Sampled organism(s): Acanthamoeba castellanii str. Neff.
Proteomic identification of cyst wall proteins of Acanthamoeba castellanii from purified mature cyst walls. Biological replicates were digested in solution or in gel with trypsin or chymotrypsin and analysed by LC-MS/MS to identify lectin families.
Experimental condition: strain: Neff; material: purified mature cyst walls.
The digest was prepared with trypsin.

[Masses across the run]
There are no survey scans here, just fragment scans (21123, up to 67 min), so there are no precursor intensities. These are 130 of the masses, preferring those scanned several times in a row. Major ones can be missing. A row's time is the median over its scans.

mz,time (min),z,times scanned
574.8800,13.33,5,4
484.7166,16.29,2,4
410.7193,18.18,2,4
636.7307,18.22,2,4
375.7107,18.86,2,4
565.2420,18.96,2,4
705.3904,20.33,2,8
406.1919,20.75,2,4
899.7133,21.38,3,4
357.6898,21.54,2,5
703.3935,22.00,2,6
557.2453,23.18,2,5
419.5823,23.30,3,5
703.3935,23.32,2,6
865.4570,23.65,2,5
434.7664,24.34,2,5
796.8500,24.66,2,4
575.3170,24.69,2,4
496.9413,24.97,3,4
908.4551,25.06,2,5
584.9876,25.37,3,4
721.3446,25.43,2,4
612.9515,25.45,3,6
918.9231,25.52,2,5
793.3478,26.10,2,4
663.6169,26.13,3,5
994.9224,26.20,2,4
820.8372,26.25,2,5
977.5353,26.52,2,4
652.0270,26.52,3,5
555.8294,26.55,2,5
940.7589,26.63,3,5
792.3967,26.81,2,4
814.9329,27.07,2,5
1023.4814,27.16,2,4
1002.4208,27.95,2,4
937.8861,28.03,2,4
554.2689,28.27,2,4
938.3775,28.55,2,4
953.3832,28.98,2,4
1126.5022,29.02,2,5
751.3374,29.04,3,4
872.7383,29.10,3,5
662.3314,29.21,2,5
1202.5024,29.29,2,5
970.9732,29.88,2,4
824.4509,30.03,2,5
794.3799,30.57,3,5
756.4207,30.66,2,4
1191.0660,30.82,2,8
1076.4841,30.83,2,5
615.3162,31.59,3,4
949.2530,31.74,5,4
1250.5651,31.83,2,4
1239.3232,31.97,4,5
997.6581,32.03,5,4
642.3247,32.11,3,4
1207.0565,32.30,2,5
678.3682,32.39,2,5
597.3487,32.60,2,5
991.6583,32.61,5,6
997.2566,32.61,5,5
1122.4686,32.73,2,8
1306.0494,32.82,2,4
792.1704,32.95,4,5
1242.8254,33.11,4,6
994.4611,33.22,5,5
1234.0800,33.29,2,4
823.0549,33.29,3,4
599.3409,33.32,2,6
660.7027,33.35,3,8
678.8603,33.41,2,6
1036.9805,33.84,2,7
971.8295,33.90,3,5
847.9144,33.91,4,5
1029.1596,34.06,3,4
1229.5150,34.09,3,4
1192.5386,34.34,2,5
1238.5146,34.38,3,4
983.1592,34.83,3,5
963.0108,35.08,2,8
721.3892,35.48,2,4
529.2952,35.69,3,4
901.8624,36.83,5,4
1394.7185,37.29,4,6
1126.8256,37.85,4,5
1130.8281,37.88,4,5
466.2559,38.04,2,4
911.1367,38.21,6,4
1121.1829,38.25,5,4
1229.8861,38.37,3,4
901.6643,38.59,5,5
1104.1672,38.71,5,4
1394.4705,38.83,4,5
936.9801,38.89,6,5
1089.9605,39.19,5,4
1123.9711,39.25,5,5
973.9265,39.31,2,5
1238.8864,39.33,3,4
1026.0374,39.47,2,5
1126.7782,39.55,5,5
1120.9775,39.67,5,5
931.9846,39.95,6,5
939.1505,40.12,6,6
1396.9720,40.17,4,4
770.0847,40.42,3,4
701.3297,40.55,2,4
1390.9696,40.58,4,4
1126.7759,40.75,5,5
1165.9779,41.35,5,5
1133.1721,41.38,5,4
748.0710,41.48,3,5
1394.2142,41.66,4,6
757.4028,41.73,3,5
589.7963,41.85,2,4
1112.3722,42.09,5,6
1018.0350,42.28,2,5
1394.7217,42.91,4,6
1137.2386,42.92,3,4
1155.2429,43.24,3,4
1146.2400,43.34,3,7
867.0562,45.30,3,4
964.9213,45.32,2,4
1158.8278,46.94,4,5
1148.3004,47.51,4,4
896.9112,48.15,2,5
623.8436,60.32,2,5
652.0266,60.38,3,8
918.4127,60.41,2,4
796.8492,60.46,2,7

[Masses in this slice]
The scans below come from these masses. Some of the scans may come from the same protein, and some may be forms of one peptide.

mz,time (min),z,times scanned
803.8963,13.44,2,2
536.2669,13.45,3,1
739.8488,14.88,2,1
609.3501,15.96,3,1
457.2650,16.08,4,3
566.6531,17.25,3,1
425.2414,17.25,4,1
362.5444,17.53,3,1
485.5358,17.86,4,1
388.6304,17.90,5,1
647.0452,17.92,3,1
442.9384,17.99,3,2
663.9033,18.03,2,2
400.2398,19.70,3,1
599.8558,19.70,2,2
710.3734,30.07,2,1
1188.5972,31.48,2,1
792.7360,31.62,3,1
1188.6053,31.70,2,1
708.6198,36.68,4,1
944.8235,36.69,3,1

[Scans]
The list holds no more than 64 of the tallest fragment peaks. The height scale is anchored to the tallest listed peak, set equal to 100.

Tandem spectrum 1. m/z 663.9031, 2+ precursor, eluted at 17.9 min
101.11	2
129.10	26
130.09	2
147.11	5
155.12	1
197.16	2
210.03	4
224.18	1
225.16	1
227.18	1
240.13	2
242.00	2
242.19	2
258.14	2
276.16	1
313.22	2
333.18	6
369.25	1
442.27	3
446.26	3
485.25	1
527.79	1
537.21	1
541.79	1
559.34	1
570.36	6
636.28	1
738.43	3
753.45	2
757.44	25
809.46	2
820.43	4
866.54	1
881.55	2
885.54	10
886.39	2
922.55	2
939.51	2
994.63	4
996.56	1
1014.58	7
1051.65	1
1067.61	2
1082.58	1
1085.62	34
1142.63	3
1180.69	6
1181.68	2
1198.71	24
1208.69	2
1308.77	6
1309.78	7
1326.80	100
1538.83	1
Labelled peaks:
101.11 → a1
129.10 → y1-H2O
130.09 → y1-NH3
147.11 → y1
224.18 → b2-H2O
225.16 → b2-NH3
227.18 → internal-LL
242.19 → b2
258.14 → y2-H2O
276.16 → y2
313.22 → b3
333.18 → y3
442.27 → b4
446.26 → y4
559.34 → y5
570.36 → b5
757.44 → y7
881.55 → b8
885.54 → y8
994.63 → b9
1014.58 → y9
1051.65 → b10
1067.61 → y10-H2O
1085.62 → y10
1180.69 → b11
1181.68 → y11-NH3
1198.71 → y11
1326.80 → precursor
Putative IDs: {"KLAEKPTLLGEK": 0.99}
Protein: Uncharacterized protein (ACA1_311650, L8GUI6)

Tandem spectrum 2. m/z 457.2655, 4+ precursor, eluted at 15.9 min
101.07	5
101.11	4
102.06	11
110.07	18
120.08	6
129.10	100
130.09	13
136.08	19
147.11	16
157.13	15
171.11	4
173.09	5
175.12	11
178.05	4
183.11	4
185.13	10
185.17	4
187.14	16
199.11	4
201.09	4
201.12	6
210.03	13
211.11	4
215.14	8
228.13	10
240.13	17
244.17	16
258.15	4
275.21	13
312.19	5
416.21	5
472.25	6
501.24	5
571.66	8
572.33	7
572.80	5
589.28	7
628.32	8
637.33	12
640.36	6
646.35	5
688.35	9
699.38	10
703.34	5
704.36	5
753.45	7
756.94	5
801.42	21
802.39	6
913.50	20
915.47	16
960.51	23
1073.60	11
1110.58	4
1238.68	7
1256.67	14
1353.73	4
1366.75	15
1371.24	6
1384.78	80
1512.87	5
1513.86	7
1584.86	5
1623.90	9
Labelled peaks: nothing assigned
Putative IDs: no confident match

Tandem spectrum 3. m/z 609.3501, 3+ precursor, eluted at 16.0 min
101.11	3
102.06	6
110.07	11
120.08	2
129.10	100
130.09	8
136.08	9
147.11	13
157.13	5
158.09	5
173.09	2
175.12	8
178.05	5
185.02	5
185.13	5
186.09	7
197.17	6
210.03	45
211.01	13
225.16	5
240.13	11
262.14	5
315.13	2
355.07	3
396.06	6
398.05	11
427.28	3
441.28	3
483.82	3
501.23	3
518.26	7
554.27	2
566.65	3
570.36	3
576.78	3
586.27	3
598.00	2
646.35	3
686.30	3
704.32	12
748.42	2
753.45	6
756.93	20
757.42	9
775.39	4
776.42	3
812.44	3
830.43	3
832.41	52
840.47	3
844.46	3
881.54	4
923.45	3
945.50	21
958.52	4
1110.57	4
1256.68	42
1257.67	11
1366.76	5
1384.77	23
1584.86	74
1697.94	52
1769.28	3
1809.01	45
Compared with scan 1, the neutral mass is about 499.24 Da heavier. Recurring here: scan 1's b5, b8 and y1. Moved by the same mass: scan 1's y2 to 775.39 (y6 here), y3 to 832.41 (y7 here), y4 to 945.50 (y8 here), y7 to 1256.68 (y11 here), y8 to 1384.77 (y12 here).
Labelled peaks:
101.11 → a1
102.06 → immonium E
129.10 → y1-H2O
130.09 → y1-NH3
147.11 → y1
157.13 → internal-LA-CO
185.13 → internal-LA
225.16 → b2-NH3
262.14 → y2
441.28 → b8^2
501.23 → y4-NH3
518.26 → y4
566.65 → y15^3
570.36 → b5
646.35 → y5
757.42 → y13^2
775.39 → y6
832.41 → y7
840.47 → b15^2
881.54 → b8
945.50 → y8
1256.68 → y11
1366.76 → y12-H2O
1384.77 → y12
1584.86 → y14
1697.94 → y15
Putative IDs: {"KLAEKPTLLGEKQQDK": 0.99}
Protein: Uncharacterized protein (ACA1_311650, L8GUI6)

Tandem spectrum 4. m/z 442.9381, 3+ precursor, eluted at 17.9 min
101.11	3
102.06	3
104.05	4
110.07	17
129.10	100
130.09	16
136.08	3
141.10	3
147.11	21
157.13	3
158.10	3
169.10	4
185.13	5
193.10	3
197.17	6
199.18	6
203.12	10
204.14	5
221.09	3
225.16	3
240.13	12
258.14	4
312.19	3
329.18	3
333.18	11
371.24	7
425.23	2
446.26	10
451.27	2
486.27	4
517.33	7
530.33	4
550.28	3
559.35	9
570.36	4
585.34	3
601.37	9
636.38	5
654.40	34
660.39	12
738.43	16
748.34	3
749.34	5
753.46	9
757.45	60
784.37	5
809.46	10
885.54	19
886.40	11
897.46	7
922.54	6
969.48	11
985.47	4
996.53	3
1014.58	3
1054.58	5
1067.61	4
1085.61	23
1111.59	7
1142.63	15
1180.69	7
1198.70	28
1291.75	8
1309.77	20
The same neutral mass as scan 1, at another charge and at about the same time. Shared peaks include scan 1's y3, y4, y5, y7, y8, y9, y10 and y11.
Labelled peaks:
101.11 → a1
102.06 → immonium E
129.10 → y1-H2O
130.09 → y1-NH3
147.11 → y1
225.16 → b2-NH3
258.14 → y2-H2O
312.19 → internal-PTL
329.18 → internal-AEK
333.18 → y3
446.26 → y4
559.35 → y5
570.36 → b5
660.39 → y6
757.45 → y7
885.54 → y8
1014.58 → y9
1067.61 → y10-H2O
1085.61 → y10
1180.69 → b11
1198.70 → y11
Putative IDs: {"KLAEKPTLLGEK": 0.99}
Protein: Uncharacterized protein (ACA1_311650, L8GUI6)

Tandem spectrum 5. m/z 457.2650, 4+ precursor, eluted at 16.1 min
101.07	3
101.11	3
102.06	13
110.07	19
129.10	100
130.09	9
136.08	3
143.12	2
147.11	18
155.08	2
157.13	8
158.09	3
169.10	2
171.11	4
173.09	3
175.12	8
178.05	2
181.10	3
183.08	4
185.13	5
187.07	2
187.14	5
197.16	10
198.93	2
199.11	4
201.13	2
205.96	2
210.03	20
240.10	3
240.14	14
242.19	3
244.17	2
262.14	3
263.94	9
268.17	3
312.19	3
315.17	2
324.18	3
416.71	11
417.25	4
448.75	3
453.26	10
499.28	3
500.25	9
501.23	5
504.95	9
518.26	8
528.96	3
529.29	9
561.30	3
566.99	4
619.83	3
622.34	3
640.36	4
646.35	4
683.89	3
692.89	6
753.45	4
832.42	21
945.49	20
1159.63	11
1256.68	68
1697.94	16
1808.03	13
Same neutral mass as scan 3, at another charge and at about the same time. Shared peaks include scan 3's y1, y2, y4, y5, y7, y8, y11 and y15.
Labelled peaks:
101.07 → immonium Q
101.11 → a1
102.06 → immonium E
129.10 → y1-H2O
130.09 → y1-NH3
143.12 → internal-LG-CO
147.11 → y1
157.13 → internal-LA-CO
171.11 → internal-LG
181.10 → internal-PT-H2O
185.13 → internal-LA
187.07 → internal-GE
199.11 → internal-PT
242.19 → b2
262.14 → y2
312.19 → internal-PTL
315.17 → y5-NH3^2
416.71 → y7^2
500.25 → y4-H2O
501.23 → y4-NH3
518.26 → y4
528.96 → y14^3
619.83 → y11-H2O^2
646.35 → y5
683.89 → y12-H2O^2
692.89 → y12^2
832.42 → y7
945.49 → y8
1159.63 → y10
1256.68 → y11
1697.94 → y15
Putative IDs: {"KLAEKPTLLGEKQQDK": 0.99}
Protein: Uncharacterized protein (ACA1_311650, L8GUI6)

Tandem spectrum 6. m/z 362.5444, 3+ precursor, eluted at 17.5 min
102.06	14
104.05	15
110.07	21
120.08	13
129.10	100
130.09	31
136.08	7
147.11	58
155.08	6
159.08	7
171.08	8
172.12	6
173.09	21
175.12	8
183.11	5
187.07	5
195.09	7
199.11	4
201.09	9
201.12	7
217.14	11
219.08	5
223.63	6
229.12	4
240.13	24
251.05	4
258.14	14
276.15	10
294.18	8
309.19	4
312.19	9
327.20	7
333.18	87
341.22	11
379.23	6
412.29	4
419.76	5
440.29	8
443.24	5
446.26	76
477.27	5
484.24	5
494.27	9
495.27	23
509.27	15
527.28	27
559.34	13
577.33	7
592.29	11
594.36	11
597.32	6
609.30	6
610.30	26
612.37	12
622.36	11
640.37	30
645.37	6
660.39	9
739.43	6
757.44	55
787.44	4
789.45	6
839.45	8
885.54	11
Against scan 1, the neutral mass is about 241.18 Da lighter. The peaks in common include that scan's y1, y2, y3, y4, y5, y7 and y8. Shifted by that mass: scan 1's b4 to 201.09 (b2 here), b8 to 640.37 (b6 here).
Labelled peaks:
102.06 → immonium E
129.10 → y1-H2O
130.09 → y1-NH3
147.11 → y1
159.08 → internal-GE-CO
173.09 → a2
187.07 → internal-GE
199.11 → internal-PT
201.09 → b2
223.63 → y4^2
258.14 → y2-H2O
276.15 → y2
294.18 → internal-PTL-H2O
309.19 → internal-KPT-H2O
312.19 → internal-PTL
327.20 → internal-KPT
333.18 → y3
379.23 → y7^2
440.29 → internal-KPTL
446.26 → y4
509.27 → b5-H2O
527.28 → b5
559.34 → y5
612.37 → a6
622.36 → b6-H2O
640.37 → b6
660.39 → y6
739.43 → y7-H2O
757.44 → y7
885.54 → y8
Putative IDs: {"AEKPTLLGEK": 0.99}
Protein: Uncharacterized protein (ACA1_311650, L8GUI6)

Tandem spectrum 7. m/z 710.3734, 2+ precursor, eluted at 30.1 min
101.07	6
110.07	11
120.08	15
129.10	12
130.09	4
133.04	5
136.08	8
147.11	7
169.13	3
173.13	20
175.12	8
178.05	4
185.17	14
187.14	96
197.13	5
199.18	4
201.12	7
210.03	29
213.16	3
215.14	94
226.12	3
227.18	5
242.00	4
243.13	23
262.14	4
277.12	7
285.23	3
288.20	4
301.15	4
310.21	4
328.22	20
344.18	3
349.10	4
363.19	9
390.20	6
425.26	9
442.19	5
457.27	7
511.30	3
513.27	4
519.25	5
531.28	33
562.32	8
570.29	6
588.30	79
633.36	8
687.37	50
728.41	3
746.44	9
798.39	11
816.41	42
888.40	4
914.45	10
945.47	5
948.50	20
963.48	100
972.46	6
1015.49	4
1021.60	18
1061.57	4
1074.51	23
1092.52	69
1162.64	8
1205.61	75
Labelled peaks:
120.08 → immonium F
129.10 → y1-H2O
130.09 → y1-NH3
147.11 → y1
187.14 → a2
197.13 → b2-H2O
199.18 → internal-LL-CO
215.14 → b2
226.12 → internal-GPA
227.18 → internal-LL
243.13 → internal-LE
262.14 → y2
277.12 → internal-EF
310.21 → b3-H2O
328.22 → b3
344.18 → y7^2
363.19 → y3
390.20 → internal-LEF
457.27 → b4
513.27 → y5-H2O
519.25 → internal-LEFE
531.28 → y5
570.29 → y6-H2O
588.30 → y6
687.37 → y7
816.41 → y8
945.47 → y9-H2O
963.48 → y9
1074.51 → y10-H2O
1092.52 → y10
1205.61 → y11
Putative IDs: {"TLLEFEVGPATDK": 0.99}
Protein: Uncharacterized protein (ACA1_311650, L8GUI6)

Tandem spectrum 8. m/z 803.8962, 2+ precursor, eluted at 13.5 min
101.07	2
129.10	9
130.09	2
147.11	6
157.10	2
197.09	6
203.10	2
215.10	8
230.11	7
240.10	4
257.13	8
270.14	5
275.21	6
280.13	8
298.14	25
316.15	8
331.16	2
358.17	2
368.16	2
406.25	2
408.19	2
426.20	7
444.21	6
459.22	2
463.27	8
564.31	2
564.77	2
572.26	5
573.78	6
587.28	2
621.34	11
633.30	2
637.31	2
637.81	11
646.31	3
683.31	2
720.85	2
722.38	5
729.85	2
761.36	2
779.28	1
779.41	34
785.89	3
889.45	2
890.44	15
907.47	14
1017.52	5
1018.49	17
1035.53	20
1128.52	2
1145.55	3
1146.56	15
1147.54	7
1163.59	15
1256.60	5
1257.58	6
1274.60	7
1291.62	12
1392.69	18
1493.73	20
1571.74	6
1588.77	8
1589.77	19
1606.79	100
Labelled peaks:
101.07 → immonium Q
129.10 → y1-H2O
130.09 → y1-NH3
147.11 → y1
197.09 → b2-H2O
203.10 → internal-TT
215.10 → b2
230.11 → internal-TQ
257.13 → internal-QQ
275.21 → y2
298.14 → b3-H2O
316.15 → b3
331.16 → internal-TTQ
358.17 → internal-TQQ
406.25 → y3
426.20 → b4-H2O
444.21 → b4
459.22 → internal-TTQQ
463.27 → y4
564.31 → y5
572.26 → b5
573.78 → y11-NH3^2
621.34 → y6
637.81 → y12-NH3^2
683.31 → b6-NH3
722.38 → y7
779.41 → y8
889.45 → y9-H2O
890.44 → y9-NH3
907.47 → y9
1017.52 → y10-H2O
1018.49 → y10-NH3
1035.53 → y10
1146.56 → y11-NH3
1163.59 → y11
1274.60 → y12-NH3
1392.69 → y13
1493.73 → y14
1606.79 → precursor
Putative IDs: {"[+42.0106]-ATTQQQQGTGTGMKK": 0.99}
Protein: Uncharacterized protein (ACA1_311650, L8GUI6)

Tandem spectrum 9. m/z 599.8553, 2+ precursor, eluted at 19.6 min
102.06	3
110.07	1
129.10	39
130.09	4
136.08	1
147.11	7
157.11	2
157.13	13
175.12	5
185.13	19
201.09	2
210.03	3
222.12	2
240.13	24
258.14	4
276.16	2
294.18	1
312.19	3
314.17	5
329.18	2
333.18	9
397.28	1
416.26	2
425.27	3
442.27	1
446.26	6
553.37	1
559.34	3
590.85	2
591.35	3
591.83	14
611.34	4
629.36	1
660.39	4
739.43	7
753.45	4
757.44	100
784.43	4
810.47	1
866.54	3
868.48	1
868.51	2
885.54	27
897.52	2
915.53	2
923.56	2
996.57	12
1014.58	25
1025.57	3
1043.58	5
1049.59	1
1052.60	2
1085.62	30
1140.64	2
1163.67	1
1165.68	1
Relative to scan 6, this peptide measures about 113.08 Da heavier. The peaks in common include scan 6's y1, y2, y3, y4, y5, y6, y7 and y8. Moved by the same mass: that scan's b2 to 314.17 (b3 here), b6 to 753.45 (b7 here).
Labelled peaks:
102.06 → immonium E
129.10 → y1-H2O
130.09 → y1-NH3
147.11 → y1
157.13 → a2
185.13 → b2
201.09 → internal-AE
258.14 → y2-H2O
276.16 → y2
294.18 → internal-PTL-H2O
312.19 → internal-PTL
314.17 → b3
329.18 → internal-AEK
333.18 → y3
425.27 → internal-PTLL
442.27 → b4
446.26 → y4
559.34 → y5
590.85 → precursor-H2O^2
591.35 → precursor-NH3^2
611.34 → internal-PTLLGE
660.39 → y6
739.43 → y7-H2O
753.45 → b7
757.44 → y7
866.54 → b8
868.51 → y8-NH3
885.54 → y8
923.56 → b9
996.57 → y9-H2O
1014.58 → y9
1052.60 → b10
1085.62 → y10
Putative IDs: {"LAEKPTLLGEK": 0.99}
Protein: Uncharacterized protein (ACA1_311650, L8GUI6)
Probable co-eluting peptide: RQAVLSELQR (2+), giving y1 175.12, y3 416.26, b7 784.43, b8 897.52, y8 915.53, b9 1025.57, y9 1043.58

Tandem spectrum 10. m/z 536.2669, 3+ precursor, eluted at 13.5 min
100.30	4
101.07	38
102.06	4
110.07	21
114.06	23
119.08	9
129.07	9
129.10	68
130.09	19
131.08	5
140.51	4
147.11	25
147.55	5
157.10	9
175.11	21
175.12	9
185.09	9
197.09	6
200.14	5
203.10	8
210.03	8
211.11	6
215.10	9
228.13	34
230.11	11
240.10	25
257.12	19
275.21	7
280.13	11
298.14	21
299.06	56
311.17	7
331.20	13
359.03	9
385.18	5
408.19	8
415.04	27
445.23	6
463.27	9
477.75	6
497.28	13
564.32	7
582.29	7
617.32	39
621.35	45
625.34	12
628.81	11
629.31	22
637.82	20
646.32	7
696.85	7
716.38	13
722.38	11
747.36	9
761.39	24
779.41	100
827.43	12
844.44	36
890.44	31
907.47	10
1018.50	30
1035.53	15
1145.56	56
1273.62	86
Same neutral mass as scan 8, at another charge and at about the same time. Recurring here: that scan's y2, y4, y5, y6, y7, y8, y9 and y10.
Labelled peaks:
101.07 → immonium Q
114.06 → b1
129.10 → y1-H2O
130.09 → y1-NH3
147.11 → y1
175.11 → internal-TT-CO
185.09 → internal-TT-H2O
197.09 → b2-H2O
203.10 → internal-TT
215.10 → b2
230.11 → internal-TQ
257.12 → internal-QQ
275.21 → y2
298.14 → b3-H2O
311.17 → y6^2
385.18 → internal-QQQ
445.23 → y9-H2O^2
463.27 → y4
564.32 → y5
582.29 → y11^2
621.35 → y6
637.82 → y12-NH3^2
646.32 → y12^2
696.85 → y13^2
722.38 → y7
747.36 → y14^2
761.39 → y8-H2O
779.41 → y8
890.44 → y9-NH3
907.47 → y9
1018.50 → y10-NH3
1035.53 → y10
1145.56 → y11-H2O
1273.62 → y12-H2O
Putative IDs: {"[+42.0106]-ATTQQQQGTGTGMKK": 0.99}
Protein: Uncharacterized protein (ACA1_311650, L8GUI6)

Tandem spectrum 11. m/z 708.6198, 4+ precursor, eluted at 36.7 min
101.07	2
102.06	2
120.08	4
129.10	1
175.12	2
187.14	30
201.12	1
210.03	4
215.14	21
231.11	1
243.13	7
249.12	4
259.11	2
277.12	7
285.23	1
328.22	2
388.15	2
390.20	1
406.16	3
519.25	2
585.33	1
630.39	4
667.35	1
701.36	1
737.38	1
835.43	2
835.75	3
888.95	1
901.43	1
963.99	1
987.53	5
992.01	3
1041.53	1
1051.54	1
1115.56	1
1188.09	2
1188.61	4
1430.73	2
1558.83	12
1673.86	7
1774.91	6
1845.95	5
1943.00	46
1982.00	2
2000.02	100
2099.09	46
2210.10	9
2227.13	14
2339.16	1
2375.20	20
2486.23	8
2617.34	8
Relative to scan 7, the neutral mass is about 1411.72 Da heavier. The peaks in common include scan 7's b2 and b3. Moved by the same mass: that scan's y1 to 1558.83 (y12 here), y2 to 1673.86 (y13 here), y3 to 1774.91 (y14 here), y5 to 1943.00 (y16 here), y6 to 2000.02 (y17 here).
Labelled peaks:
102.06 → immonium E
120.08 → immonium F
175.12 → y1
187.14 → a2
215.14 → b2
243.13 → internal-LE
249.12 → internal-EF-CO
259.11 → internal-EF-H2O
277.12 → internal-EF
328.22 → b3
388.15 → internal-EFE-H2O
390.20 → internal-LEF
406.16 → internal-EFE
519.25 → internal-LEFE
630.39 → y4
667.35 → y17^3
701.36 → b13^2
987.53 → y7
1041.53 → y18-NH3^2
1430.73 → y11
1558.83 → y12
1673.86 → y13
1774.91 → y14
1845.95 → y15
1943.00 → y16
1982.00 → y17-H2O
2000.02 → y17
2099.09 → y18
2375.20 → y20
2486.23 → y21-H2O
2617.34 → y22
Putative IDs: {"TLLEFEVGPATDKTNLDELDRWLR": 0.99}
Protein: Uncharacterized protein (ACA1_311650, L8GUI6)

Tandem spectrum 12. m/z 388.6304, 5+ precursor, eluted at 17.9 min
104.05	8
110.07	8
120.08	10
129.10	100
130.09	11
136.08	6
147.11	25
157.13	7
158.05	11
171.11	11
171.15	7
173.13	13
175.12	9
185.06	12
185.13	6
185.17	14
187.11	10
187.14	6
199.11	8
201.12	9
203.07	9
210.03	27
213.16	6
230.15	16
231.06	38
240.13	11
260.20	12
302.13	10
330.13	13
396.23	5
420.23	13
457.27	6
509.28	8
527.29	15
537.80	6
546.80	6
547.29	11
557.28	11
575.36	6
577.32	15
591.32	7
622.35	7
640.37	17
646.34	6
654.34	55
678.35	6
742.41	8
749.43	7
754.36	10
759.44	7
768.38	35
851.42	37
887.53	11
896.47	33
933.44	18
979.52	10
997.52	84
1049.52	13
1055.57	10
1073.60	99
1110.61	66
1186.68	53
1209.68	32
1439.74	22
Relative to scan 9, this peptide measures about 740.42 Da heavier. Shared peaks include scan 9's b2 and y1. Shifted by that mass: scan 9's y3 to 1073.60 (y9 here), y4 to 1186.68 (y10 here).
Labelled peaks:
129.10 → y1-H2O
130.09 → y1-NH3
147.11 → y1
157.13 → a2
185.13 → b2
260.20 → y2
396.23 → y10^3
622.35 → b6-H2O
640.37 → b6
742.41 → y6-NH3
749.43 → y13^2
759.44 → y6
887.53 → y7
1073.60 → y9
1186.68 → y10
Putative IDs: {"LAEKPTLLGEKQQDKLK": 0.99}
Protein: Uncharacterized protein (ACA1_311650, L8GUI6)

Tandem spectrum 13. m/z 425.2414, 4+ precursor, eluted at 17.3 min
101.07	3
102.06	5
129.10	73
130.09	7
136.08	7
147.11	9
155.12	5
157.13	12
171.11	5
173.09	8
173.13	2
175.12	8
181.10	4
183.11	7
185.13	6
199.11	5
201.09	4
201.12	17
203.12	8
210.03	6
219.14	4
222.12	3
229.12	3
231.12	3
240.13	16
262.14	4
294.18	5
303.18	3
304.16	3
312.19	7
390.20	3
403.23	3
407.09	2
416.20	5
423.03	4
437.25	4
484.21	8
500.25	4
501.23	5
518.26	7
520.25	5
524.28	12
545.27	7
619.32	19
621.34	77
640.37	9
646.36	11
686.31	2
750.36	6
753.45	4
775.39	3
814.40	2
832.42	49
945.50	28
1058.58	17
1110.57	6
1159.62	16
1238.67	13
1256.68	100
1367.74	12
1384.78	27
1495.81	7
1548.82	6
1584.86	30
Against scan 3, the neutral mass is about 128.09 Da lighter. The peaks in common include scan 3's y4, y5, y6, y7, y8, y11, y12 and y14. Shifted by that mass: that scan's b8 to 753.45 (b7 here).
Labelled peaks:
101.07 → immonium Q
102.06 → immonium E
129.10 → y1-H2O
130.09 → y1-NH3
147.11 → y1
157.13 → a2
171.11 → internal-LG
173.09 → internal-AE-CO
181.10 → internal-PT-H2O
185.13 → b2
199.11 → internal-PT
201.09 → internal-AE
262.14 → y2
294.18 → internal-PTL-H2O
312.19 → internal-PTL
390.20 → y3
500.25 → y4-H2O
501.23 → y4-NH3
518.26 → y4
640.37 → b6
646.36 → y5
753.45 → b7
775.39 → y6
814.40 → y7-H2O
832.42 → y7
945.50 → y8
1058.58 → y9
1159.62 → y10
1238.67 → y11-H2O
1256.68 → y11
1367.74 → y12-NH3
1384.78 → y12
1495.81 → y13-H2O
1584.86 → y14
Putative IDs: {"LAEKPTLLGEKQQDK": 0.99}
Protein: Uncharacterized protein (ACA1_311650, L8GUI6)

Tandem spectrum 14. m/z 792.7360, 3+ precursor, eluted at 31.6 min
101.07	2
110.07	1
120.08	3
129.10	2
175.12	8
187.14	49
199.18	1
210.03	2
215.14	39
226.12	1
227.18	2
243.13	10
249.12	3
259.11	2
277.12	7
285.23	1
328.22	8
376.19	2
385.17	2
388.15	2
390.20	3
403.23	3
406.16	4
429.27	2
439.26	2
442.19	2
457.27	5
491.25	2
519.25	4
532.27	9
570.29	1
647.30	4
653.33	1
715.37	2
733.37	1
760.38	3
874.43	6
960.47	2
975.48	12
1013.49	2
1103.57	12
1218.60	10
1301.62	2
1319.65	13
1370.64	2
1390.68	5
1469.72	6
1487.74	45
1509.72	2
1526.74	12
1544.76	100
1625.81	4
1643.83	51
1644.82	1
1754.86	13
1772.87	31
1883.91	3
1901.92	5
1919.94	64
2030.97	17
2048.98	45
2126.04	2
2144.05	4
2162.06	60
Against scan 11, the neutral mass is about 455.26 Da lighter. Shared peaks include that scan's b2, b3 and y1. Moved by the same mass: that scan's y7 to 532.27 (y4 here), y11 to 975.48 (y8 here), y12 to 1103.57 (y9 here), y13 to 1218.60 (y10 here), y14 to 1319.65 (y11 here).
Labelled peaks:
120.08 → immonium F
175.12 → y1
187.14 → a2
199.18 → internal-LL-CO
215.14 → b2
226.12 → internal-GPA
227.18 → internal-LL
243.13 → internal-LE
249.12 → internal-EF-CO
259.11 → internal-EF-H2O
277.12 → internal-EF
328.22 → b3
376.19 → internal-FEV
385.17 → internal-PATD
388.15 → internal-EFE-H2O
390.20 → internal-LEF
403.23 → y3
406.16 → internal-EFE
429.27 → a4
439.26 → b4-H2O
457.27 → b4
519.25 → internal-LEFE
532.27 → y4
647.30 → y5
715.37 → b6-H2O
733.37 → b6
760.38 → y6
874.43 → y7
960.47 → y17^2
975.48 → y8
1103.57 → y9
1218.60 → y10
1301.62 → y11-H2O
1319.65 → y11
1390.68 → y12
1469.72 → y13-H2O
1487.74 → y13
1526.74 → y14-H2O
1544.76 → y14
1625.81 → y15-H2O
1643.83 → y15
1754.86 → y16-H2O
1772.87 → y16
1901.92 → y17-H2O
1919.94 → y17
2030.97 → y18-H2O
2048.98 → y18
2144.05 → y19-H2O
2162.06 → y19
Putative IDs: {"TLLEFEVGPATDKTNLDELDR": 0.99}
Protein: Uncharacterized protein (ACA1_311650, L8GUI6)

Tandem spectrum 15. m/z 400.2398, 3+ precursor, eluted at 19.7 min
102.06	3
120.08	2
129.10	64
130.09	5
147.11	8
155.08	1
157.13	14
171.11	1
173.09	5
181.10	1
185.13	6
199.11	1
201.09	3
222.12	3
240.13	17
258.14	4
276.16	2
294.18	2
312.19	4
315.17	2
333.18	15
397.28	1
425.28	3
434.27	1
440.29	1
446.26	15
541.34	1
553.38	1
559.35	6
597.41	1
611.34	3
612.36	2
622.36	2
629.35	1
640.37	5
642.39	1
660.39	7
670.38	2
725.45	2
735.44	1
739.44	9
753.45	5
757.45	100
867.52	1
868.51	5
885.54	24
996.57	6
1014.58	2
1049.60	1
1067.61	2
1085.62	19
The same neutral mass as scan 9, in a different charge state and at about the same time. Recurring here: that scan's y3, y4, y5, y6, y7, y8, y9 and y10.
Labelled peaks:
102.06 → immonium E
129.10 → y1-H2O
130.09 → y1-NH3
147.11 → y1
157.13 → a2
171.11 → internal-LG
173.09 → internal-AE-CO
181.10 → internal-PT-H2O
185.13 → b2
199.11 → internal-PT
201.09 → internal-AE
258.14 → y2-H2O
276.16 → y2
294.18 → internal-PTL-H2O
312.19 → internal-PTL
315.17 → y3-H2O
333.18 → y3
425.28 → internal-PTLL
434.27 → y8-H2O^2
440.29 → internal-KPTL
446.26 → y4
541.34 → y5-H2O
559.35 → y5
611.34 → internal-PTLLGE
622.36 → b6-H2O
640.37 → b6
642.39 → y6-H2O
660.39 → y6
725.45 → a7
735.44 → b7-H2O
739.44 → y7-H2O
753.45 → b7
757.45 → y7
868.51 → y8-NH3
885.54 → y8
996.57 → y9-H2O
1014.58 → y9
1067.61 → y10-H2O
1085.62 → y10
Putative IDs: {"LAEKPTLLGEK": 0.99}
Protein: Uncharacterized protein (ACA1_311650, L8GUI6)

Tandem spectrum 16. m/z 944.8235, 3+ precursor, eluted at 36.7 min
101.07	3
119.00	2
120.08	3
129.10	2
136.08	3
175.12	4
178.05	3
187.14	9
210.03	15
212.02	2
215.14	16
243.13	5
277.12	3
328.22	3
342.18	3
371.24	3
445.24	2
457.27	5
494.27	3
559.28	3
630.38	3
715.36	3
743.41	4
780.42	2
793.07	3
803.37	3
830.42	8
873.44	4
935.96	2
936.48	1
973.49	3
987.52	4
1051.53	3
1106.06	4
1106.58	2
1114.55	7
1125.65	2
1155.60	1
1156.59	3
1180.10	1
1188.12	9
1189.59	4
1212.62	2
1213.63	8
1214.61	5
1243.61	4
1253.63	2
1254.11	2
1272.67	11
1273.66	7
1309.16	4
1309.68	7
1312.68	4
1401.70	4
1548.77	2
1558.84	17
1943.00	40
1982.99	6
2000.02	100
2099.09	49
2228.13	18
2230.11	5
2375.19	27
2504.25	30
Labelled peaks:
120.08 → immonium F
175.12 → y1
187.14 → a2
215.14 → b2
243.13 → internal-LE
277.12 → internal-EF
328.22 → b3
457.27 → b4
494.27 → y7^2
630.38 → y4
715.36 → b6-H2O
987.52 → y7
1106.06 → y19-NH3^2
1114.55 → y19^2
1188.12 → y20^2
1243.61 → y21-H2O^2
1309.16 → y22^2
1312.68 → y10-NH3
1558.84 → y12
1943.00 → y16
1982.99 → y17-NH3
2000.02 → y17
2099.09 → y18
2228.13 → y19
2375.19 → y20
2504.25 → y21
Putative IDs: {"TLLEFEVGPATDKTNLDELDRWLR selected as M+1": 0.99}
Protein: Uncharacterized protein (ACA1_311650, L8GUI6)

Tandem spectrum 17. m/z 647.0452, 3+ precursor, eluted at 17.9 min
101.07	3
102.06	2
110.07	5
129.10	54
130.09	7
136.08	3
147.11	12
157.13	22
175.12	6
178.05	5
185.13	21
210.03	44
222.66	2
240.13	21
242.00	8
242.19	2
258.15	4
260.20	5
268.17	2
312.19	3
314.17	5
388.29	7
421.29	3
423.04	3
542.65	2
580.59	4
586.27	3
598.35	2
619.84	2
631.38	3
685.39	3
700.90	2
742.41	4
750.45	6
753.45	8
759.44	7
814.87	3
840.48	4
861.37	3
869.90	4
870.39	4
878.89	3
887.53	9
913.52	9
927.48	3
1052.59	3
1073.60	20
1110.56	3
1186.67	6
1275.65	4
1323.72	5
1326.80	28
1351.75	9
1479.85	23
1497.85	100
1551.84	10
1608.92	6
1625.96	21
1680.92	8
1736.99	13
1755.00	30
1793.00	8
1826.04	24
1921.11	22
The same neutral mass as scan 12, in a different charge state and at about the same time. Recurring here: that scan's b2, y1, y2, y6, y7, y9 and y10.
Labelled peaks:
101.07 → immonium Q
102.06 → immonium E
129.10 → y1-H2O
130.09 → y1-NH3
147.11 → y1
157.13 → a2
185.13 → b2
240.13 → internal-EK-H2O
242.19 → y2-H2O
258.15 → internal-EK
260.20 → y2
312.19 → internal-PTL
314.17 → b3
388.29 → y3
542.65 → y14^3
631.38 → y5
700.90 → y12^2
742.41 → y6-NH3
753.45 → b7
759.44 → y6
840.48 → b15^2
887.53 → y7
913.52 → y16^2
1052.59 → b10
1073.60 → y9
1186.67 → y10
1479.85 → y13-H2O
1497.85 → y13
1551.84 → b14
1608.92 → y14-NH3
1625.96 → y14
1736.99 → y15-H2O
1755.00 → y15
1793.00 → b16
1826.04 → y16
Putative IDs: {"LAEKPTLLGEKQQDKLK": 0.99}
Protein: Uncharacterized protein (ACA1_311650, L8GUI6)

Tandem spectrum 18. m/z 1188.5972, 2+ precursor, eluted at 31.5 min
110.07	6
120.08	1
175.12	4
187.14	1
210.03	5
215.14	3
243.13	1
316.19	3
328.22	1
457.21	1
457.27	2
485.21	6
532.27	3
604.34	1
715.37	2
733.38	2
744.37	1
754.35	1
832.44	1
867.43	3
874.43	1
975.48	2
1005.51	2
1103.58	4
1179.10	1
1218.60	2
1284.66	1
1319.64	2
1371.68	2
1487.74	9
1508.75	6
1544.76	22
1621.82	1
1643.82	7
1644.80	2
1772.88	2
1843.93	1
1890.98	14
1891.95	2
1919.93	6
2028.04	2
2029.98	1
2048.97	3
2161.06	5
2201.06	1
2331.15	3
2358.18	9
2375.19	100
Same neutral mass as scan 14, in a different charge state and at about the same time. Recurring here: that scan's y10, y11, y13, y14, y15, y16, y17 and y18.
Labelled peaks:
120.08 → immonium F
175.12 → y1
187.14 → a2
215.14 → b2
328.22 → b3
457.27 → b4
532.27 → y4
604.34 → b5
715.37 → b6-H2O
733.38 → b6
744.37 → y13^2
832.44 → b7
874.43 → y7
975.48 → y8
1103.58 → y9
1218.60 → y10
1319.64 → y11
1487.74 → y13
1544.76 → y14
1643.82 → y15
1772.88 → y16
1919.93 → y17
2048.97 → y18
Putative IDs: {"TLLEFEVGPATDKTNLDELDR": 0.99}
Protein: Uncharacterized protein (ACA1_311650, L8GUI6)

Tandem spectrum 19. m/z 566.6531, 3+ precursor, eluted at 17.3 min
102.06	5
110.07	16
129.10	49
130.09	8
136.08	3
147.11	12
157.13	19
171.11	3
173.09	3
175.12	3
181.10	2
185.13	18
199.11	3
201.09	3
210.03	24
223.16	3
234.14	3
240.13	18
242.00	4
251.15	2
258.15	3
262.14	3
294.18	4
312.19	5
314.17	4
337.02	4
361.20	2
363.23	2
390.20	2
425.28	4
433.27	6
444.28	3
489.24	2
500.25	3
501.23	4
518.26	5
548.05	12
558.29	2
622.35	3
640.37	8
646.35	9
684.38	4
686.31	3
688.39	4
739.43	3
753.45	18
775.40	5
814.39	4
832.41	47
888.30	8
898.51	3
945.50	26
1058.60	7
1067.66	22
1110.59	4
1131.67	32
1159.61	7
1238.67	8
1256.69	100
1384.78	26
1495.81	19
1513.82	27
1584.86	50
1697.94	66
Same neutral mass as scan 13, at another charge and at about the same time. Shared peaks include scan 13's y4, y5, y6, y7, y8, y11, y12 and y14.
Labelled peaks:
102.06 → immonium E
129.10 → y1-H2O
130.09 → y1-NH3
147.11 → y1
157.13 → a2
171.11 → internal-LG
173.09 → internal-AE-CO
181.10 → internal-PT-H2O
185.13 → b2
199.11 → internal-PT
201.09 → internal-AE
240.13 → internal-EK-H2O
258.15 → internal-EK
262.14 → y2
294.18 → internal-PTL-H2O
312.19 → internal-PTL
314.17 → b3
390.20 → y3
425.28 → internal-PTLL
500.25 → y4-H2O
501.23 → y4-NH3
518.26 → y4
622.35 → b6-H2O
640.37 → b6
646.35 → y5
684.38 → y12-NH3^2
753.45 → b7
775.40 → y6
832.41 → y7
945.50 → y8
1238.67 → y11-H2O
1256.69 → y11
1384.78 → y12
1495.81 → y13-H2O
1513.82 → y13
1584.86 → y14
1697.94 → precursor
Putative IDs: {"LAEKPTLLGEKQQDK": 0.99}
Protein: Uncharacterized protein (ACA1_311650, L8GUI6)

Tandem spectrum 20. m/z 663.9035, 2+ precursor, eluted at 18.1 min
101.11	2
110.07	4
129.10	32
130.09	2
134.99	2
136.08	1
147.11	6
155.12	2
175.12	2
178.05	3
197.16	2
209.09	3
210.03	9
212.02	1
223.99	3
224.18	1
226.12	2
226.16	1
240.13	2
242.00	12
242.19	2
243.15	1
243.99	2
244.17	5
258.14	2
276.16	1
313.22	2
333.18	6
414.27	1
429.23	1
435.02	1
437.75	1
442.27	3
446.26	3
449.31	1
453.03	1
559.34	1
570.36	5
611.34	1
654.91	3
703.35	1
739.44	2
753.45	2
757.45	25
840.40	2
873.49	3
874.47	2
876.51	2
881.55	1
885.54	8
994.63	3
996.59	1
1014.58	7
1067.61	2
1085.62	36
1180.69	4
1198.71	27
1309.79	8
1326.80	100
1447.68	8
The same neutral mass as scan 4, at another charge and at about the same time. The peaks in common include that scan's y3, y4, y5, y7, y8, y9, y10 and y11.
Labelled peaks:
101.11 → a1
129.10 → y1-H2O
130.09 → y1-NH3
147.11 → y1
224.18 → b2-H2O
226.16 → internal-KP
242.19 → b2
258.14 → y2-H2O
276.16 → y2
313.22 → b3
333.18 → y3
414.27 → a4
442.27 → b4
446.26 → y4
559.34 → y5
570.36 → b5
611.34 → internal-PTLLGE
739.44 → y7-H2O
757.45 → y7
881.55 → b8
885.54 → y8
994.63 → b9
1014.58 → y9
1067.61 → y10-H2O
1085.62 → y10
1180.69 → b11
1198.71 → y11
1326.80 → precursor
Putative IDs: {"KLAEKPTLLGEK": 0.99}
Protein: Uncharacterized protein (ACA1_311650, L8GUI6)

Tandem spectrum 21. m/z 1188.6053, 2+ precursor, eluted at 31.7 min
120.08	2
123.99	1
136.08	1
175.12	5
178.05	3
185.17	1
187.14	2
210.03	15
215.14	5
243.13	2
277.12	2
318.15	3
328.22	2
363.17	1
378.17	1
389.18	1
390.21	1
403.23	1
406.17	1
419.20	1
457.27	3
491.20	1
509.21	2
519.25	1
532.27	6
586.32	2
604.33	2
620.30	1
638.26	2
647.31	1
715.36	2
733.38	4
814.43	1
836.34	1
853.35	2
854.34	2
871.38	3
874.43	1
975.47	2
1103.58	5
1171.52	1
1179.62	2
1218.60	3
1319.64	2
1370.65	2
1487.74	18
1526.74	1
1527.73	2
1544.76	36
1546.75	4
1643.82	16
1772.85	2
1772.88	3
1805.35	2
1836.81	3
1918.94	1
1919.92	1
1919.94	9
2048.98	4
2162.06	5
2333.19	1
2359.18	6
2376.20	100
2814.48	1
Same neutral mass as scan 14, at another charge and at about the same time. The peaks in common include scan 14's y11, y13, y14, y15, y16, y17, y18 and y19.
Labelled peaks:
120.08 → immonium F
175.12 → y1
187.14 → a2
215.14 → b2
243.13 → internal-LE
277.12 → internal-EF
328.22 → b3
390.21 → internal-LEF
403.23 → y3
457.27 → b4
519.25 → internal-LEFE
532.27 → y4
586.32 → b5-H2O
604.33 → b5
647.31 → y5
715.36 → b6-H2O
733.38 → b6
814.43 → b7-H2O
874.43 → y7
975.47 → y8
1103.58 → y9
1218.60 → y10
1319.64 → y11
1487.74 → y13
1526.74 → y14-H2O
1527.73 → y14-NH3
1544.76 → y14
1643.82 → y15
1772.88 → y16
1919.94 → y17
2048.98 → y18
2162.06 → y19
2376.20 → precursor
Putative IDs: {"TLLEFEVGPATDKTNLDELDR": 0.99}
Protein: Uncharacterized protein (ACA1_311650, L8GUI6)

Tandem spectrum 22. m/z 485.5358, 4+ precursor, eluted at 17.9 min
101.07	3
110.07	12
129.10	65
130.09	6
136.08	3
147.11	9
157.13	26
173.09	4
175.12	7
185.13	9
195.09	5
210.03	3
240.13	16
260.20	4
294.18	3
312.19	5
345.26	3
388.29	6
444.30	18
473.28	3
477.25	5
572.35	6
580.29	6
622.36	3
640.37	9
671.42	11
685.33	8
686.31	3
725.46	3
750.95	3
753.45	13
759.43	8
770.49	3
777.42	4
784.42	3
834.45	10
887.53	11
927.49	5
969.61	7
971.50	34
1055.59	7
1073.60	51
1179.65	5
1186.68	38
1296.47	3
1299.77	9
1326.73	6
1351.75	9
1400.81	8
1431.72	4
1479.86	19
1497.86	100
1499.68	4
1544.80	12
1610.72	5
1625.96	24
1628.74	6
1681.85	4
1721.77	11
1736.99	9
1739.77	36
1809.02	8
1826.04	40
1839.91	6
The same neutral mass as scan 17, in a different charge state and at about the same time. Recurring here: scan 17's y3, y6, y7, y9, y10, y13, y14 and y16.
Labelled peaks:
101.07 → immonium Q
129.10 → y1-H2O
130.09 → y1-NH3
147.11 → y1
157.13 → a2
185.13 → b2
260.20 → y2
294.18 → internal-PTL-H2O
312.19 → internal-PTL
388.29 → y3
622.36 → b6-H2O
640.37 → b6
725.46 → a7
753.45 → b7
759.43 → y6
887.53 → y7
1055.59 → y9-H2O
1073.60 → y9
1186.68 → y10
1299.77 → y11
1400.81 → y12
1479.86 → y13-H2O
1497.86 → y13
1625.96 → y14
1736.99 → y15-H2O
1809.02 → y16-NH3
1826.04 → y16
Putative IDs: {"LAEKPTLLGEKQQDKLK": 0.99}
Protein: Uncharacterized protein (ACA1_311650, L8GUI6)

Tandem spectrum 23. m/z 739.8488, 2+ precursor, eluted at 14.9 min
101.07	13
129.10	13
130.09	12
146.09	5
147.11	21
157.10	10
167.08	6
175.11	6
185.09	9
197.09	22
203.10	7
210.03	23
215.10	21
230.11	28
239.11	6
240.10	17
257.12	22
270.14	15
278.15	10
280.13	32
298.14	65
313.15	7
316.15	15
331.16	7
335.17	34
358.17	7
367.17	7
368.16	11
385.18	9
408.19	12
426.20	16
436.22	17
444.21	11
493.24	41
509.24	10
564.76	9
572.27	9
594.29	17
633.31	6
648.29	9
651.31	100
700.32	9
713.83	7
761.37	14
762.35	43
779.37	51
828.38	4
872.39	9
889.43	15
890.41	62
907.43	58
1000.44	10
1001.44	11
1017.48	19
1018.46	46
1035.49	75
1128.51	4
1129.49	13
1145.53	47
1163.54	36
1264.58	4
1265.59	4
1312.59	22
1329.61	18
Compared with scan 8, the neutral mass is about 128.09 Da lighter. Shared peaks include scan 8's b2, b3, b4, b5 and y1. Moved by the same mass: scan 8's y3 to 278.15 (y2 here), y4 to 335.17 (y3 here), y5 to 436.22 (y4 here), y6 to 493.24 (y5 here), y7 to 594.29 (y6 here).
Labelled peaks:
101.07 → immonium Q
129.10 → y1-H2O
130.09 → y1-NH3
147.11 → y1
175.11 → internal-TT-CO
185.09 → internal-TT-H2O
197.09 → b2-H2O
203.10 → internal-TT
215.10 → b2
230.11 → internal-TQ
257.12 → internal-QQ
278.15 → y2
298.14 → b3-H2O
313.15 → internal-TTQ-H2O
316.15 → b3
331.16 → internal-TTQ
335.17 → y3
358.17 → internal-TQQ
385.18 → internal-QQQ
426.20 → b4-H2O
436.22 → y4
444.21 → b4
493.24 → y5
509.24 → y10-H2O^2
572.27 → b5
594.29 → y6
633.31 → y7-H2O
651.31 → y7
700.32 → b6
761.37 → y8-H2O
762.35 → y8-NH3
779.37 → y8
828.38 → b7
889.43 → y9-H2O
890.41 → y9-NH3
907.43 → y9
1017.48 → y10-H2O
1018.46 → y10-NH3
1035.49 → y10
1145.53 → y11-H2O
1163.54 → y11
Putative IDs: {"[+42.0106]-ATTQQQQGTGTGMK": 0.99}
Protein: Uncharacterized protein (ACA1_311650, L8GUI6)

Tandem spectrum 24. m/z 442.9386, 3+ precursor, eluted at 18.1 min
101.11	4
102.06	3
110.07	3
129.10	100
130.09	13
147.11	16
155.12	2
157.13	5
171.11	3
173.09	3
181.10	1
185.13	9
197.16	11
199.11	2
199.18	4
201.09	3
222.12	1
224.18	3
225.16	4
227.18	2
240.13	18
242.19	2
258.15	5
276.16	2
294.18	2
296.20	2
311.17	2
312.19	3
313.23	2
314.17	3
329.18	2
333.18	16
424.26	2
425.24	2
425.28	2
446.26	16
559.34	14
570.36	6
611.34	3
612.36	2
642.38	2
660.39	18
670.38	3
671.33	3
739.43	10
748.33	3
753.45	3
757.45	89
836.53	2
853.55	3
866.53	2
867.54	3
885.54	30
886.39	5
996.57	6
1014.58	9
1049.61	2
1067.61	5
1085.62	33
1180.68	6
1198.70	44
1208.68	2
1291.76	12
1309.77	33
Same precursor as scan 4 and at about the same time. Recurring here: that scan's y4, y5, y6, y7, y8, y9, y10 and y11.
Labelled peaks:
101.11 → a1
102.06 → immonium E
129.10 → y1-H2O
130.09 → y1-NH3
147.11 → y1
157.13 → internal-LA-CO
171.11 → internal-LG
173.09 → internal-AE-CO
181.10 → internal-PT-H2O
185.13 → internal-LA
199.11 → internal-PT
199.18 → internal-LL-CO
201.09 → internal-AE
224.18 → b2-H2O
225.16 → b2-NH3
227.18 → internal-LL
242.19 → b2
258.15 → y2-H2O
276.16 → y2
294.18 → internal-PTL-H2O
296.20 → b3-NH3
311.17 → internal-AEK-H2O
312.19 → internal-PTL
313.23 → b3
314.17 → internal-LAE
329.18 → internal-AEK
333.18 → y3
424.26 → b4-H2O
425.24 → b4-NH3
425.28 → internal-PTLL
446.26 → y4
559.34 → y5
570.36 → b5
611.34 → internal-PTLLGE
642.38 → y6-H2O
660.39 → y6
739.43 → y7-H2O
757.45 → y7
867.54 → y8-H2O
885.54 → y8
996.57 → y9-H2O
1014.58 → y9
1067.61 → y10-H2O
1085.62 → y10
1198.70 → y11
Putative IDs: {"KLAEKPTLLGEK": 0.99}
Protein: Uncharacterized protein (ACA1_311650, L8GUI6)

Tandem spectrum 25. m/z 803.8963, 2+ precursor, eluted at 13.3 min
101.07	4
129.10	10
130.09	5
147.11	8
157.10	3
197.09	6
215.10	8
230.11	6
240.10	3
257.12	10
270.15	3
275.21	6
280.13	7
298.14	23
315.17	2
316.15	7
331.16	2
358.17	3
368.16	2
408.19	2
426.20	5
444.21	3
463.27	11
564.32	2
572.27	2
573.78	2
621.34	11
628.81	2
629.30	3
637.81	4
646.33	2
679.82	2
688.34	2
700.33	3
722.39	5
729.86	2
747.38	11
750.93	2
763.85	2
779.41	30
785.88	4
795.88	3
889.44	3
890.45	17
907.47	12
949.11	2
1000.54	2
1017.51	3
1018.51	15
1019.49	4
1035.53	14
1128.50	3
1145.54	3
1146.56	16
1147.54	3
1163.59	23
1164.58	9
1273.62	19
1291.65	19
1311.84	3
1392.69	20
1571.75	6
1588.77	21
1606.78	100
The same precursor as scan 8 and at about the same time. Recurring here: scan 8's y5, y6, y7, y8, y9, y10, y11 and y13.
Labelled peaks:
101.07 → immonium Q
129.10 → y1-H2O
130.09 → y1-NH3
147.11 → y1
197.09 → b2-H2O
215.10 → b2
230.11 → internal-TQ
257.12 → internal-QQ
275.21 → y2
298.14 → b3-H2O
316.15 → b3
331.16 → internal-TTQ
358.17 → internal-TQQ
426.20 → b4-H2O
444.21 → b4
463.27 → y4
564.32 → y5
572.27 → b5
573.78 → y11-NH3^2
621.34 → y6
637.81 → y12-NH3^2
646.33 → y12^2
688.34 → y13-NH3^2
700.33 → b6
722.39 → y7
747.38 → y14^2
779.41 → y8
890.45 → y9-NH3
907.47 → y9
1017.51 → y10-H2O
1018.51 → y10-NH3
1035.53 → y10
1146.56 → y11-NH3
1163.59 → y11
1291.65 → y12
1392.69 → y13
1606.78 → precursor
Putative IDs: {"[+42.0106]-ATTQQQQGTGTGMKK": 0.99}
Protein: Uncharacterized protein (ACA1_311650, L8GUI6)

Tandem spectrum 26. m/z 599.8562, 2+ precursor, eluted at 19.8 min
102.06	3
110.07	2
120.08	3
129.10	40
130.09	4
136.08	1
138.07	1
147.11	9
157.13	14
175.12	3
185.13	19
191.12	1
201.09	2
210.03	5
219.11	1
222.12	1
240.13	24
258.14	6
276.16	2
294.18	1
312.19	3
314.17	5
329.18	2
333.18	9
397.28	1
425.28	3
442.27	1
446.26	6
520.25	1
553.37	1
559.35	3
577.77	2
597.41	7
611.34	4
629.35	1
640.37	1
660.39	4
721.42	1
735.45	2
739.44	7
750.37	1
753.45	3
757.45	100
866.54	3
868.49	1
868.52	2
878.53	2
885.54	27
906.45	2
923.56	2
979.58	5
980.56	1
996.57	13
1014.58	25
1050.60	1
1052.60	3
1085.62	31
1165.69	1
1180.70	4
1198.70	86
The same neutral mass as scan 15, at another charge and at about the same time. The peaks in common include scan 15's y3, y4, y5, y6, y7, y8, y9 and y10.
Labelled peaks:
102.06 → immonium E
129.10 → y1-H2O
130.09 → y1-NH3
147.11 → y1
157.13 → a2
185.13 → b2
201.09 → internal-AE
258.14 → y2-H2O
276.16 → y2
294.18 → internal-PTL-H2O
312.19 → internal-PTL
314.17 → b3
329.18 → internal-AEK
333.18 → y3
425.28 → internal-PTLL
442.27 → b4
446.26 → y4
559.35 → y5
611.34 → internal-PTLLGE
640.37 → b6
660.39 → y6
739.44 → y7-H2O
753.45 → b7
757.45 → y7
866.54 → b8
868.52 → y8-NH3
885.54 → y8
923.56 → b9
996.57 → y9-H2O
1014.58 → y9
1052.60 → b10
1085.62 → y10
1198.70 → precursor
Putative IDs: {"LAEKPTLLGEK": 0.99}
Protein: Uncharacterized protein (ACA1_311650, L8GUI6)

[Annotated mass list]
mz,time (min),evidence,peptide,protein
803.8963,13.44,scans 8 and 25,[+42.0106]-ATTQQQQGTGTGMKK,Uncharacterized protein (L8GUI6)
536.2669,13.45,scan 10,[+42.0106]-ATTQQQQGTGTGMKK,Uncharacterized protein (L8GUI6)
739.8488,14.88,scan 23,[+42.0106]-ATTQQQQGTGTGMK,Uncharacterized protein (L8GUI6)
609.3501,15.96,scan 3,KLAEKPTLLGEKQQDK,Uncharacterized protein (L8GUI6)
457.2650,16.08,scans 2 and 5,KLAEKPTLLGEKQQDK,Uncharacterized protein (L8GUI6)
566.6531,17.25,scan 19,LAEKPTLLGEKQQDK,Uncharacterized protein (L8GUI6)
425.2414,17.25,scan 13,LAEKPTLLGEKQQDK,Uncharacterized protein (L8GUI6)
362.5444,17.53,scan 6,AEKPTLLGEK,Uncharacterized protein (L8GUI6)
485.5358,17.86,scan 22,LAEKPTLLGEKQQDKLK,Uncharacterized protein (L8GUI6)
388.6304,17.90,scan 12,LAEKPTLLGEKQQDKLK,Uncharacterized protein (L8GUI6)
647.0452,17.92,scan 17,LAEKPTLLGEKQQDKLK,Uncharacterized protein (L8GUI6)
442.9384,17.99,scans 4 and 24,KLAEKPTLLGEK,Uncharacterized protein (L8GUI6)
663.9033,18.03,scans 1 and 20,KLAEKPTLLGEK,Uncharacterized protein (L8GUI6)
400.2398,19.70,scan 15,LAEKPTLLGEK,Uncharacterized protein (L8GUI6)
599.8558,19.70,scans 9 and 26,LAEKPTLLGEK,Uncharacterized protein (L8GUI6)
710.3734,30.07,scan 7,TLLEFEVGPATDK,Uncharacterized protein (L8GUI6)
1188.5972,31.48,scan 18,TLLEFEVGPATDKTNLDELDR,Uncharacterized protein (L8GUI6)
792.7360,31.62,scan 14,TLLEFEVGPATDKTNLDELDR,Uncharacterized protein (L8GUI6)
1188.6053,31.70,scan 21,TLLEFEVGPATDKTNLDELDR,Uncharacterized protein (L8GUI6)
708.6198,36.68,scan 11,TLLEFEVGPATDKTNLDELDRWLR,Uncharacterized protein (L8GUI6)
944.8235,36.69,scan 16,TLLEFEVGPATDKTNLDELDRWLR selected as M+1,Uncharacterized protein (L8GUI6)

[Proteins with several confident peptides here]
- Scans 1, 3, 4, 5, 6, 7, 8, 9, 10, 11, 12, 13, 14, 15, 16, 17, 18, 19, 20, 21, 22, 23, 24, 25 and 26: 11 peptides of Uncharacterized protein (ACA1_311650, L8GUI6). These scans cover residues 2-33 and 38-61 of its 93 residues.